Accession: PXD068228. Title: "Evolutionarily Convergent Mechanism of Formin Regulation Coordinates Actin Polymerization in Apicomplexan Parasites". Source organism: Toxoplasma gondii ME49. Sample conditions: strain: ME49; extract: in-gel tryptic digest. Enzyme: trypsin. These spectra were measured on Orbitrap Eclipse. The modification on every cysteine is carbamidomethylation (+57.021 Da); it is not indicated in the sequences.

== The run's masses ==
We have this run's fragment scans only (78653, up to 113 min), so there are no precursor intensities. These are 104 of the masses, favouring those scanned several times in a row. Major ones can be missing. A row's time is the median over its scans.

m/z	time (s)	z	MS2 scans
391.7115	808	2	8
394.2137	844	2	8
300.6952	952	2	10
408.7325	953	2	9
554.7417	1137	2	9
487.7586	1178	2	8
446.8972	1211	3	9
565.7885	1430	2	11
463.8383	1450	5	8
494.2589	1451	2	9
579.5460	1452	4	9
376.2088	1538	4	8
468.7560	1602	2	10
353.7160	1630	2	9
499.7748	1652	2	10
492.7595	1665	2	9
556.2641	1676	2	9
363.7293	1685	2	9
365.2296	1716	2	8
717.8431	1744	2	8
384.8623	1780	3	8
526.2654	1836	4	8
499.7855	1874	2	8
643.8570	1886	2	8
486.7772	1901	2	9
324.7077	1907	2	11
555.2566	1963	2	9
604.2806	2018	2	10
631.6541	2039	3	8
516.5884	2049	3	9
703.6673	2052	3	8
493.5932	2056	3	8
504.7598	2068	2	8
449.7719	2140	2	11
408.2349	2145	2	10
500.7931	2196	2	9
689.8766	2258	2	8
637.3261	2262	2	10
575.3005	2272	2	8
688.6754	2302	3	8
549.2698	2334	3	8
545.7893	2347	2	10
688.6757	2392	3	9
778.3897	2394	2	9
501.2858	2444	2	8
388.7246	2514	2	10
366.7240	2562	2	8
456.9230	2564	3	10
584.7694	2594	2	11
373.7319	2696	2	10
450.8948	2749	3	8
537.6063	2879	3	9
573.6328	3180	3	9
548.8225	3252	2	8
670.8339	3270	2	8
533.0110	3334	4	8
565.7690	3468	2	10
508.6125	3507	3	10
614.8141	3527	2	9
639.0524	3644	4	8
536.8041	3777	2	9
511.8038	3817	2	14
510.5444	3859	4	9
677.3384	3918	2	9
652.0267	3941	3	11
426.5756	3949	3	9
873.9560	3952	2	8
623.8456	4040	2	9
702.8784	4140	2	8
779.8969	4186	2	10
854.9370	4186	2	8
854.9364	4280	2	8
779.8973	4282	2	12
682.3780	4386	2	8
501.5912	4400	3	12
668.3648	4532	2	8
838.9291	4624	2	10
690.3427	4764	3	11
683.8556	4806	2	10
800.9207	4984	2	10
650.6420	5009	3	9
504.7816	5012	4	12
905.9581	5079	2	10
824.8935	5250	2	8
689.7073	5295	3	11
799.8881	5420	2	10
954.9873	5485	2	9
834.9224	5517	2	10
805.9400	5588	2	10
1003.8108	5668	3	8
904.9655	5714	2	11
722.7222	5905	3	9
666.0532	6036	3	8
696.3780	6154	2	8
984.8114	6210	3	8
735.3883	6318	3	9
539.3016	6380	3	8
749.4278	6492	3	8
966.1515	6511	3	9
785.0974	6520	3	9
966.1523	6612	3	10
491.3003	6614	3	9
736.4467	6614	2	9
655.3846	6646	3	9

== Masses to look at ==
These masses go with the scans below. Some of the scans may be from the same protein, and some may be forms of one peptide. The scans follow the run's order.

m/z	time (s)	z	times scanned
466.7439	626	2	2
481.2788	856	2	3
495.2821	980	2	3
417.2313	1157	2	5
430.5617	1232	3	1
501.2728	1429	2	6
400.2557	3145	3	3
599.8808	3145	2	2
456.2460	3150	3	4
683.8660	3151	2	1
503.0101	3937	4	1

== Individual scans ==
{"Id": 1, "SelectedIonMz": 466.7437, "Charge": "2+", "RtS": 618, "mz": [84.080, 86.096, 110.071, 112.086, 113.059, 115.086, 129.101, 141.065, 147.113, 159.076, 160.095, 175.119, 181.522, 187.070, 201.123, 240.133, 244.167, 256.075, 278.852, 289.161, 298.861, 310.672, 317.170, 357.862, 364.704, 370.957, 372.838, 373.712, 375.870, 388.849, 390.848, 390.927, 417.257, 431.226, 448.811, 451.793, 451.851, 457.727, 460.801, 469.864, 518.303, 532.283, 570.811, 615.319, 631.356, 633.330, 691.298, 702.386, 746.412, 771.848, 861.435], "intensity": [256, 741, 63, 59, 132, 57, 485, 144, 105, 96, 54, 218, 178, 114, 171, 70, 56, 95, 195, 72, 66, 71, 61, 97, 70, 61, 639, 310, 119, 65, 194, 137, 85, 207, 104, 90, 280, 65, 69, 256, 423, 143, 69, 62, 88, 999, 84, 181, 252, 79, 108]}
Peak annotations: Imm-K-NH3 = 84.080 | Imm-L/I = 86.096 | Imm-R-NH3 = 112.086 | a(2) = 159.076 | y(1) = 175.119 | b(2) = 187.070 | y(5)^2 = 317.170 | y(6)-H2O^2 = 364.704 | y(6)^2 = 373.712 | y(3) = 417.257 | y(7)^2 = 431.226 | y(4) = 518.303 | y(5)-H2O = 615.319 | y(5) = 633.330 | y(6) = 746.412 | y(7) = 861.435
Putative IDs:
1) ADIDTNKR [very high]
From: Ribosomal protein RPS18 (RPS18, A0A125YQU0)

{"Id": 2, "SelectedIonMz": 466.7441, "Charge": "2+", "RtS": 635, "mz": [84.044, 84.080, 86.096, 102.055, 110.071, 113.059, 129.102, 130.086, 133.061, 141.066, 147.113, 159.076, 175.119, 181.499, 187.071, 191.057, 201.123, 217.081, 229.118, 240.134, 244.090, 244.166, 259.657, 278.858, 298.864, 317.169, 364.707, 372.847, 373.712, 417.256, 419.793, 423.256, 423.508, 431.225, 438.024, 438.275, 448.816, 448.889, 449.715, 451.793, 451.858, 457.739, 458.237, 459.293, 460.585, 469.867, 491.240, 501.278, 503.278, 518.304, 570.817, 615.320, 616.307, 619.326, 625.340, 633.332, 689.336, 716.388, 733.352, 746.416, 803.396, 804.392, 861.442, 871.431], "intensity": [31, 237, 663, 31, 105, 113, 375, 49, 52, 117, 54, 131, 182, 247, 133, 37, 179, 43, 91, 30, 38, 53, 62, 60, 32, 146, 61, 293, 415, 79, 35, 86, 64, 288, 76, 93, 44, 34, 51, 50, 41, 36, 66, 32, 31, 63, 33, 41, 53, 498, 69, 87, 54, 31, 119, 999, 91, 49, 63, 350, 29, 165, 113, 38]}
The same precursor as scan 1 and at about the same time. Shared peaks include scan 1's y(3), y(4), y(5), y(5)^2, y(6), y(6)^2, y(7) and y(7)^2.
Peak annotations: Imm-K-NH3 = 84.080 | Imm-L/I = 86.096 | a(2) = 159.076 | y(1) = 175.119 | b(2) = 187.071 | int(DI-CO) = 201.123 | int(DT) = 217.081 | int(DI) = 229.118 | y(4)^2 = 259.657 | y(5)^2 = 317.169 | y(6)-H2O^2 = 364.707 | y(6)^2 = 373.712 | y(3) = 417.256 | y(7)^2 = 431.225 | parent-H2O^2 = 457.739 | y(4)-NH3 = 501.278 | y(4) = 518.304 | y(5)-H2O = 615.320 | y(5)-NH3 = 616.307 | y(5) = 633.332 | y(6) = 746.416 | y(7) = 861.442
Putative IDs:
1) ADIDTNKR [very high]
From: Ribosomal protein RPS18 (RPS18, A0A125YQU0)

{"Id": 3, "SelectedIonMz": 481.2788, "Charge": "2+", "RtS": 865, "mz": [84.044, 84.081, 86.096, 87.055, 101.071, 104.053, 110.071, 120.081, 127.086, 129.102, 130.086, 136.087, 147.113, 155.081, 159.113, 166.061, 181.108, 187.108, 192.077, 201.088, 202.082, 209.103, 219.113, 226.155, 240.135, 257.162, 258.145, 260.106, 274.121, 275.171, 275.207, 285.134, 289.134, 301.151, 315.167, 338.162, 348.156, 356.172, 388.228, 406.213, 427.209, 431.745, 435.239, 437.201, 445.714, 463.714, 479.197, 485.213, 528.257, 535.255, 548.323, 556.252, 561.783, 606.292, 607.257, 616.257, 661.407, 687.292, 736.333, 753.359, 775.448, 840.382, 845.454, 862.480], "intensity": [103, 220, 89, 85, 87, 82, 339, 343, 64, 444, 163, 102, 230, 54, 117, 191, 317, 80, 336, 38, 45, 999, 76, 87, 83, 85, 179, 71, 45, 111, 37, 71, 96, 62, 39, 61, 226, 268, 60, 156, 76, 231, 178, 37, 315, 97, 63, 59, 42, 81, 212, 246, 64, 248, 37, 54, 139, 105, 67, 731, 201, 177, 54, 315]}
Peak annotations: Imm-K-NH3 = 84.081 | Imm-L/I = 86.096 | Imm-N = 87.055 | y(1)-H2O = 129.102 | y(1)-NH3 = 130.086 | y(1) = 147.113 | a(2) = 159.113 | b(2) = 187.108 | y(2) = 275.207 | b(3) = 301.151 | int(SNL) = 315.167 | y(6)^2 = 388.228 | y(7)^2 = 431.745 | y(3) = 435.239 | y(4) = 548.323 | y(5) = 661.407 | y(6) = 775.448 | y(7)-NH3 = 845.454 | y(7) = 862.480
Putative IDs:
1) VSNLICKK [very high]
From: Ribosomal protein RPS18 (RPS18, A0A125YQU0)

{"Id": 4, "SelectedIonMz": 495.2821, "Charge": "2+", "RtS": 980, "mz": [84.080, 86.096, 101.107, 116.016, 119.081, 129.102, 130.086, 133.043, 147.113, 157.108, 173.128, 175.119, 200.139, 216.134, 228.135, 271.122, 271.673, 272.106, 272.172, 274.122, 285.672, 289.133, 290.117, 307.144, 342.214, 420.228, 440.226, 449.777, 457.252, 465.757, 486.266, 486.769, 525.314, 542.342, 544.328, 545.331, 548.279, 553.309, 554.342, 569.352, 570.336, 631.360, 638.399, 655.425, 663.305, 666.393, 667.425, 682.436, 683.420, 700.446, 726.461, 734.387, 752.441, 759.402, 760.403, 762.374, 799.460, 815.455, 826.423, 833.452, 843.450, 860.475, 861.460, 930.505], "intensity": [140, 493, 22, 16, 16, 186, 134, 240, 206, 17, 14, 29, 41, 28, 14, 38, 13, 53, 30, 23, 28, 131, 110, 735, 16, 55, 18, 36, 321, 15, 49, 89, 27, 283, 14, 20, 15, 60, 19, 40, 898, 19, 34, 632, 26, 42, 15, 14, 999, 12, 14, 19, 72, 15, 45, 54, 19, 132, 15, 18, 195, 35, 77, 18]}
Peak annotations: Imm-K-NH3 = 84.080 | Imm-L/I = 86.096 | Imm-K = 101.107 | y(1)-H2O = 129.102 | y(1)-NH3 = 130.086 | Imm-C(cam) = 133.043 | y(1) = 147.113 | int(NL-CO) = 200.139 | int(NL) = 228.135 | int(IC) = 274.122 | b(5)^2 = 285.672 | y(2)-H2O = 289.133 | y(2)-NH3 = 290.117 | y(2) = 307.144 | b(6)^2 = 342.214 | y(3) = 420.228 | b(4)-NH3 = 440.226 | b(4) = 457.252 | parent-NH3^2 = 486.769 | a(5) = 542.342 | b(5)-NH3 = 553.309 | b(5) = 570.336 | a(6) = 655.425 | b(6)-NH3 = 666.393 | b(6) = 683.420 | y(6) = 734.387 | a(7) = 815.455 | b(7)-NH3 = 826.423 | y(7) = 833.452 | b(7) = 843.450
Putative IDs:
1) RVSNLICK [very high]
From: Ribosomal protein RPS18 (RPS18, A0A125YQU0)

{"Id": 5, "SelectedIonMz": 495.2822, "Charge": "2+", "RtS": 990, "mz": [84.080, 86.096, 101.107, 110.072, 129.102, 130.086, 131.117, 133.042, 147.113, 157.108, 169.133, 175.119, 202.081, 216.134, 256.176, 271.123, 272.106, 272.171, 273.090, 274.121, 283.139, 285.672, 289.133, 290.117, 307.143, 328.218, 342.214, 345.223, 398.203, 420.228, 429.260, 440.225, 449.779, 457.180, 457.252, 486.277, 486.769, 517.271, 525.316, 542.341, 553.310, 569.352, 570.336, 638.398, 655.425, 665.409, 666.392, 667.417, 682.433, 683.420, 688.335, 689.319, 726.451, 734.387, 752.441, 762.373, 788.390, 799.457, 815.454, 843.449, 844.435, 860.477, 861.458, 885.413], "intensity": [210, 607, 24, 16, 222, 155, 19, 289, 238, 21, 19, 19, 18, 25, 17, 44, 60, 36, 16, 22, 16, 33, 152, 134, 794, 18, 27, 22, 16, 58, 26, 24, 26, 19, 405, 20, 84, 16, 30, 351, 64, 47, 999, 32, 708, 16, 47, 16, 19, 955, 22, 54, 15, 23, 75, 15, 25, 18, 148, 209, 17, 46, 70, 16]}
The same precursor as scan 4 and at about the same time. Recurring here: that scan's b(5)^2, b(6), b(6)^2, b(7), y(1), y(2), y(3) and y(6).
Peak annotations: Imm-K-NH3 = 84.080 | Imm-L/I = 86.096 | Imm-K = 101.107 | y(1)-H2O = 129.102 | y(1)-NH3 = 130.086 | Imm-C(cam) = 133.042 | y(1) = 147.113 | int(SN) = 202.081 | b(2) = 256.176 | int(IC) = 274.121 | b(5)^2 = 285.672 | y(2)-H2O = 289.133 | y(2)-NH3 = 290.117 | y(2) = 307.143 | b(6)^2 = 342.214 | y(3) = 420.228 | a(4) = 429.260 | b(4)-NH3 = 440.225 | b(4) = 457.252 | parent-H2O^2 = 486.277 | parent-NH3^2 = 486.769 | a(5) = 542.341 | b(5)-NH3 = 553.310 | b(5) = 570.336 | a(6) = 655.425 | b(6)-H2O = 665.409 | b(6)-NH3 = 666.392 | b(6) = 683.420 | y(6) = 734.387 | a(7) = 815.454 | b(7) = 843.449
Putative IDs:
1) RVSNLICK [very high]
From: Ribosomal protein RPS18 (RPS18, A0A125YQU0)

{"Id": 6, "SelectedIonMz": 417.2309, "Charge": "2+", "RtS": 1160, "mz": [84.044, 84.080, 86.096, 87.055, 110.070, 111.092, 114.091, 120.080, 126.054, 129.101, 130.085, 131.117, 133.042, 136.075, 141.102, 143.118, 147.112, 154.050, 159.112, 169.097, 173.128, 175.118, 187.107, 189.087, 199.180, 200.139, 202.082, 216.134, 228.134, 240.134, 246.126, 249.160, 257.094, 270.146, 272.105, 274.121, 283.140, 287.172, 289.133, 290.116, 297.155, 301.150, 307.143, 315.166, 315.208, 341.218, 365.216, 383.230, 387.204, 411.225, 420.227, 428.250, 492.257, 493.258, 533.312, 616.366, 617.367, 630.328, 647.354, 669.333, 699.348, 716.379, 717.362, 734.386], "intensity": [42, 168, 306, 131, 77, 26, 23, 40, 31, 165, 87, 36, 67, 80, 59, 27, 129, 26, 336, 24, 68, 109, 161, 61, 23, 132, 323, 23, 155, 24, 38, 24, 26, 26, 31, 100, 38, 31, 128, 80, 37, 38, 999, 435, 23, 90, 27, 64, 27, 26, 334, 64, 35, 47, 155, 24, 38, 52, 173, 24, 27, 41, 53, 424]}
Against scan 3, the neutral mass is about 128.10 Da lighter. Recurring here: that scan's b(2), b(3) and y(1). Moved by the same mass: that scan's y(3) to 307.143 (y(2) here), y(4) to 420.227 (y(3) here), y(5) to 533.312 (y(4) here), y(6) to 647.354 (y(5) here), y(7) to 734.386 (y(6) here).
Peak annotations: Imm-K-NH3 = 84.080 | Imm-L/I = 86.096 | Imm-N = 87.055 | y(1)-H2O = 129.101 | y(1)-NH3 = 130.085 | Imm-C(cam) = 133.042 | y(1) = 147.112 | a(2) = 159.112 | b(2)-H2O = 169.097 | b(2) = 187.107 | int(NL-CO) = 200.139 | int(SN) = 202.082 | int(NL) = 228.134 | int(IC-CO) = 246.126 | int(IC) = 274.121 | b(3)-H2O = 283.140 | y(2)-H2O = 289.133 | y(2)-NH3 = 290.116 | int(SNL-H2O) = 297.155 | b(3) = 301.150 | y(2) = 307.143 | int(SNL) = 315.166 | int(NLI) = 341.218 | int(LIC) = 387.204 | y(3) = 420.227 | int(SNLI) = 428.250 | y(4) = 533.312 | y(5)-NH3 = 630.328 | y(5) = 647.354 | b(6)-H2O = 669.333 | y(6)-H2O = 716.379 | y(6)-NH3 = 717.362 | y(6) = 734.386
Putative IDs:
1) VSNLICK [very high]
From: Ribosomal protein RPS18 (RPS18, A0A125YQU0)

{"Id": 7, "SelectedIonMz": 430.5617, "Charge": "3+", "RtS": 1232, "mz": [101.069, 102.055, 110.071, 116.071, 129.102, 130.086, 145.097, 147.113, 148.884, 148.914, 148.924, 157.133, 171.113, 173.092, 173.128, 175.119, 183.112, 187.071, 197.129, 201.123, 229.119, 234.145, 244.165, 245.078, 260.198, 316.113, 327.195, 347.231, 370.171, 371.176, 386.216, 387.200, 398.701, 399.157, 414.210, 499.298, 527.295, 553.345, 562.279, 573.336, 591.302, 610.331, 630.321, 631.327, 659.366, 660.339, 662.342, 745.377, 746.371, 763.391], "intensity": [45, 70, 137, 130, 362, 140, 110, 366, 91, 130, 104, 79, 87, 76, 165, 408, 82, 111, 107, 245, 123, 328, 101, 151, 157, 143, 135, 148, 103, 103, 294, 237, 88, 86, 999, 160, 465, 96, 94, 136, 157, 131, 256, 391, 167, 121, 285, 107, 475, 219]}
Peak annotations: Imm-E = 102.055 | y(1)-H2O = 129.102 | y(1)-NH3 = 130.086 | int(TA-CO) = 145.097 | y(1) = 147.113 | int(TA) = 173.092 | int(IS-CO) = 173.128 | int(IS-H2O) = 183.112 | int(GE) = 187.071 | int(IS) = 201.123 | y(2) = 234.145 | int(DE) = 245.078 | int(ADE) = 316.113 | y(3) = 347.231 | a(4) = 386.216 | b(8)-H2O^2 = 398.701 | b(4) = 414.210 | a(5) = 499.298 | b(5) = 527.295 | y(5) = 591.302 | b(6)-H2O = 610.331 | y(6) = 662.342 | y(7)-H2O = 745.377 | y(7)-NH3 = 746.371 | y(7) = 763.391
Putative IDs:
1) RAGELTADEISK [very high]
From: Ribosomal protein RPS18 (RPS18, A0A125YQU0)

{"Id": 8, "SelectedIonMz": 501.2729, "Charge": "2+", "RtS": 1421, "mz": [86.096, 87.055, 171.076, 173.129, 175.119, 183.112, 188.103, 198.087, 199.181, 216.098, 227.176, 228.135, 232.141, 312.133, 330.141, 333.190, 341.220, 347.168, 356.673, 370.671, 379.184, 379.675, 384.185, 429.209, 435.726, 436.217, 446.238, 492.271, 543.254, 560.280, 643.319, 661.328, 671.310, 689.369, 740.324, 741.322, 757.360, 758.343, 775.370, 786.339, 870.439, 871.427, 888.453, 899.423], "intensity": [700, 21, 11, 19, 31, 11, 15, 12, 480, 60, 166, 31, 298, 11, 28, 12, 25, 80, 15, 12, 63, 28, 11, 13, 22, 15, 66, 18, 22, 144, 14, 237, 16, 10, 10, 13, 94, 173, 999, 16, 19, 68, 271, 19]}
Peak annotations: Imm-L/I = 86.096 | Imm-N = 87.055 | y(1) = 175.119 | int(NT-CO) = 188.103 | int(NT-H2O) = 198.087 | a(2) = 199.181 | int(NT) = 216.098 | b(2) = 227.176 | int(LN) = 228.135 | y(2) = 232.141 | y(3)-NH3 = 330.141 | b(3) = 341.220 | y(3) = 347.168 | y(7)-H2O^2 = 379.184 | y(7)-NH3^2 = 379.675 | y(4)-NH3 = 429.209 | y(8)-H2O^2 = 435.726 | y(8)-NH3^2 = 436.217 | y(4) = 446.238 | parent-H2O^2 = 492.271 | y(5)-NH3 = 543.254 | y(5) = 560.280 | y(6)-H2O = 643.319 | y(6) = 661.328 | y(7)-H2O = 757.360 | y(7)-NH3 = 758.343 | y(7) = 775.370 | y(8)-H2O = 870.439 | y(8)-NH3 = 871.427 | y(8) = 888.453
Putative IDs:
1) ILNTNVDGR [very high]
From: Ribosomal protein RPS18 (RPS18, A0A125YQU0)

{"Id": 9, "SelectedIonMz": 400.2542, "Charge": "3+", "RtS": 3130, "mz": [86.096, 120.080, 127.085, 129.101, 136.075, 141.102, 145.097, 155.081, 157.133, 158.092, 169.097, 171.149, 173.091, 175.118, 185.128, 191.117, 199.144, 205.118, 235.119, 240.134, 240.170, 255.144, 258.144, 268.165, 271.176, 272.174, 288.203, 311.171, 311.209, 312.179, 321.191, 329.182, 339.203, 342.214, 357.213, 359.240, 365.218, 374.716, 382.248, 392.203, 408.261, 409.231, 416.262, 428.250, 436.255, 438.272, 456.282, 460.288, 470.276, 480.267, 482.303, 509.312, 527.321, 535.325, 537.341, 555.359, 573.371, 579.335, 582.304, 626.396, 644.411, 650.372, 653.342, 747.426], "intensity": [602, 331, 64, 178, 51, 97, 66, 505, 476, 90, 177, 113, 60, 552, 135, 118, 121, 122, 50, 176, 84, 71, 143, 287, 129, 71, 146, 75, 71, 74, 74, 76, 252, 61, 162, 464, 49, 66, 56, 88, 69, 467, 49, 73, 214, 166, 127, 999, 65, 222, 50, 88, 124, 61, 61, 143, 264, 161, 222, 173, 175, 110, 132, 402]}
Peak annotations: Imm-L/I = 86.096 | int(TA-CO) = 145.097 | int(TA-H2O) = 155.081 | y(1)-NH3 = 158.092 | int(VV-CO) = 171.149 | int(TA) = 173.091 | y(1) = 175.118 | int(VV) = 199.144 | b(2)-H2O = 240.134 | b(2) = 258.144 | y(2)-NH3 = 271.176 | y(2) = 288.203 | b(3)-H2O = 339.203 | y(3)-NH3 = 342.214 | b(3) = 357.213 | y(3) = 359.240 | b(4)-H2O = 438.272 | b(4) = 456.282 | y(4) = 460.288 | b(5)-H2O = 537.341 | b(5) = 555.359 | y(5) = 573.371 | b(6) = 626.396 | y(6) = 644.411
Putative IDs:
1) EKVVVALTAIR [very high]
From: Ribosomal protein RPS18 (RPS18, A0A125YQU0)
Further peaks fit a co-eluting peptide: ALPGIPAVAPHR, charge 3, m/z 400.24; its peaks: b(2) = 185.128 | y(2) = 312.179 | y(3) = 409.231 | y(4) = 480.267 | y(5) = 579.335 | y(6) = 650.372 | y(7) = 747.426

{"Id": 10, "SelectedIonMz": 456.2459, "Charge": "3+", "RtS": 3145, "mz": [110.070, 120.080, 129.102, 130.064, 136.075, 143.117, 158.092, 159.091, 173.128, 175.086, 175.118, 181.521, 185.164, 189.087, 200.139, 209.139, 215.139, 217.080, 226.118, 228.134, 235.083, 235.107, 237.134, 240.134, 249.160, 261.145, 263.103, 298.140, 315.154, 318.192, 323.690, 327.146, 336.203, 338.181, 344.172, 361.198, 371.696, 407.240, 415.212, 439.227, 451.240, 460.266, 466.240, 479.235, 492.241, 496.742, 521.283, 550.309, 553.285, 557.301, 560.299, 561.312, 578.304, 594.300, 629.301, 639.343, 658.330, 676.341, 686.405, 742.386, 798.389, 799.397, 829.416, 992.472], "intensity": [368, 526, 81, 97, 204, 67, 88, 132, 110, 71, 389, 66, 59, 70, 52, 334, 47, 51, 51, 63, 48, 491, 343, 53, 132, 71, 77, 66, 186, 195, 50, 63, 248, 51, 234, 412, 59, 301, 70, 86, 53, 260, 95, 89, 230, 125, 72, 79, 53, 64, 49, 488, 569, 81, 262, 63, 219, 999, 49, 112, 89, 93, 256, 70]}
Peak annotations: Imm-H = 110.070 | y(1)-NH3 = 158.092 | Imm-W = 159.091 | y(1) = 175.118 | int(DT-CO) = 189.087 | a(2) = 209.139 | int(DT) = 217.080 | b(2) = 237.134 | b(5)^2 = 261.145 | b(3)-H2O = 318.192 | b(3) = 336.203 | y(2)-NH3 = 344.172 | y(2) = 361.198 | b(4) = 407.240 | y(7)-NH3^2 = 415.212 | y(3) = 460.266 | b(5) = 521.283 | a(6) = 550.309 | b(6)-H2O = 560.299 | y(4) = 561.312 | b(6) = 578.304 | y(5)-H2O = 658.330 | y(5) = 676.341 | y(7)-NH3 = 829.416
Putative IDs:
1) HVVANGLDTVWR [very high]
From: Ribosomal protein RPS18 (RPS18, A0A125YQU0)

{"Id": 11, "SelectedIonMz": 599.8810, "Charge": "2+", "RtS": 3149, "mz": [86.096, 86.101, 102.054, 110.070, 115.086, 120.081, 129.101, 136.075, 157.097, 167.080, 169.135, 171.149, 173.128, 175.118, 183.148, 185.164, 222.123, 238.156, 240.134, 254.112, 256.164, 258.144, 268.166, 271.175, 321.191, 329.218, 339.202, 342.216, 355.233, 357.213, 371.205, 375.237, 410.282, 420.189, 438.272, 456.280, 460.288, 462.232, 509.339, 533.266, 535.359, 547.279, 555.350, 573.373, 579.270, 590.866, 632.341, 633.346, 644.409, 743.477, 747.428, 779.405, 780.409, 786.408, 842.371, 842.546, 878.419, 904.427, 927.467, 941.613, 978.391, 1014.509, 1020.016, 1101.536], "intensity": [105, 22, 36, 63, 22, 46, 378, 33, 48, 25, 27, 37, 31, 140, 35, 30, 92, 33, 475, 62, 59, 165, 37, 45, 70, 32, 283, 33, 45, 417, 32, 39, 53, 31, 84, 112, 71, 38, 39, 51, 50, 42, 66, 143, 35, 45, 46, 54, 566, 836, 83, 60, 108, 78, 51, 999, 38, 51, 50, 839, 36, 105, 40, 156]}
The same neutral mass as scan 9, in a different charge state and at about the same time. The peaks in common include scan 9's b(2), b(3), b(4), b(5), y(1), y(4), y(5) and y(6).
Peak annotations: Imm-L/I = 86.096 | a(1) = 102.054 | y(1) = 175.118 | b(2)-H2O = 240.134 | b(2) = 258.144 | y(2)-NH3 = 271.175 | a(3) = 329.218 | b(3)-H2O = 339.202 | y(3)-NH3 = 342.216 | b(3) = 357.213 | b(4)-H2O = 438.272 | b(4) = 456.280 | y(4) = 460.288 | y(10)^2 = 535.359 | b(5) = 555.350 | y(5) = 573.373 | y(6) = 644.409 | y(7) = 743.477 | y(8) = 842.546 | y(9) = 941.613
Putative IDs:
1) EKVVVALTAIR [very high]
From: Ribosomal protein RPS18 (RPS18, A0A125YQU0)

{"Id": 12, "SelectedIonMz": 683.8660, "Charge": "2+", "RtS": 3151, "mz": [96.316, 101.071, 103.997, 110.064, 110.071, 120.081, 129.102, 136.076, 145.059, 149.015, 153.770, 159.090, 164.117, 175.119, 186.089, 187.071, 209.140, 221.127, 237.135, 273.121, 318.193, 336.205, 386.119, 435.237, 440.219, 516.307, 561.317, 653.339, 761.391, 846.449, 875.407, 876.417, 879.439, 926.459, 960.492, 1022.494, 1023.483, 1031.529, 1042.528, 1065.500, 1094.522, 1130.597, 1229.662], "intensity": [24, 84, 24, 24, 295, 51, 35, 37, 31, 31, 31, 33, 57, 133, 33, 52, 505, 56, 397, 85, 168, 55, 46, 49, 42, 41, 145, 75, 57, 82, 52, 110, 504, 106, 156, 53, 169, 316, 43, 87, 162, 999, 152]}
Same neutral mass as scan 10, in a different charge state and at about the same time. Recurring here: scan 10's b(2), b(3), y(1) and y(4).
Peak annotations: Imm-H = 110.071 | Imm-W = 159.090 | y(1) = 175.119 | int(AN) = 186.089 | a(2) = 209.140 | b(2) = 237.135 | b(3)-H2O = 318.193 | b(3) = 336.205 | y(4) = 561.317 | y(7) = 846.449 | y(8) = 960.492 | y(9) = 1031.529 | y(10) = 1130.597 | y(11) = 1229.662
Putative IDs:
1) HVVANGLDTVWR [very high]
From: Ribosomal protein RPS18 (RPS18, A0A125YQU0)

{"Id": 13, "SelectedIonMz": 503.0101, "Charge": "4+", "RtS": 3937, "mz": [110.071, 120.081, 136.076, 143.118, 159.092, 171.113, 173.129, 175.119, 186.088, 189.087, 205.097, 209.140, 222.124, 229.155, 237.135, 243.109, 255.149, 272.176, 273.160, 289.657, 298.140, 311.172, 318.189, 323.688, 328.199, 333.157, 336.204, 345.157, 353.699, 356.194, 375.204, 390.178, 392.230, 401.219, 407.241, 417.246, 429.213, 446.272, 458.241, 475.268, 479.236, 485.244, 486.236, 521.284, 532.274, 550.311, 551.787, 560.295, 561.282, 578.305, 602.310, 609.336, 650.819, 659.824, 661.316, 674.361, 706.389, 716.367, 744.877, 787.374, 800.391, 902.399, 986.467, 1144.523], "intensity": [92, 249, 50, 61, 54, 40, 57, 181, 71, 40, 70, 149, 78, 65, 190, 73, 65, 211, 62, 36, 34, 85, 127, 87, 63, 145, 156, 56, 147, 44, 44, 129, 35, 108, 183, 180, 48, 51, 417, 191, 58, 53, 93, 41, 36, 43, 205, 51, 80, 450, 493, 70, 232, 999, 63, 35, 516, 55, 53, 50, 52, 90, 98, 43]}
Relative to scan 12, the neutral mass is about 642.29 Da heavier. Shared peaks include scan 12's b(2), b(3) and y(1).
Peak annotations: Imm-H = 110.071 | int(VA-CO) = 143.118 | Imm-W = 159.092 | int(VA) = 171.113 | y(1) = 175.119 | int(AN) = 186.088 | a(2) = 209.140 | b(2) = 237.135 | int(ANG) = 243.109 | b(6)^2 = 289.657 | b(3) = 336.204 | int(ANGL) = 356.194 | b(4) = 407.241 | y(3) = 417.246 | b(5) = 521.284 | y(4) = 532.274 | a(6) = 550.311 | y(8)^2 = 551.787 | b(6)-H2O = 560.295 | b(6)-NH3 = 561.282 | b(6) = 578.305 | y(9)^2 = 602.310 | y(10)-H2O^2 = 650.819 | y(10)^2 = 659.824 | y(5) = 661.316 | b(7)-NH3 = 674.361 | y(11)^2 = 716.367 | y(12)^2 = 744.877 | y(6)-NH3 = 800.391 | y(7)-NH3 = 986.467
Putative IDs:
1) HVVANGLDTVWREDLER [very high]
From: Ribosomal protein RPS18 (RPS18, A0A125YQU0)

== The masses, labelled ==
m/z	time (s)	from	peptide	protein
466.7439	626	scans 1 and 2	ADIDTNKR	RPS18
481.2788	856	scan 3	VSNLICKK	RPS18
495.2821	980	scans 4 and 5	RVSNLICK	RPS18
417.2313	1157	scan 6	VSNLICK	RPS18
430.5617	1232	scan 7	RAGELTADEISK	RPS18
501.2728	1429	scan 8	ILNTNVDGR	RPS18
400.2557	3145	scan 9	EKVVVALTAIR	RPS18
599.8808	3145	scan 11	EKVVVALTAIR	RPS18
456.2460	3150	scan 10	HVVANGLDTVWR	RPS18
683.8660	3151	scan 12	HVVANGLDTVWR	RPS18
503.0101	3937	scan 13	HVVANGLDTVWREDLER	RPS18

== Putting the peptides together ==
- Scans 1, 2, 3, 4, 5, 6, 7, 8, 9, 10, 11, 12 and 13: 9 peptides of Ribosomal protein RPS18 (RPS18, A0A125YQU0). These scans cover residues 17-36, 41-68 and 99-115 of its 156 residues.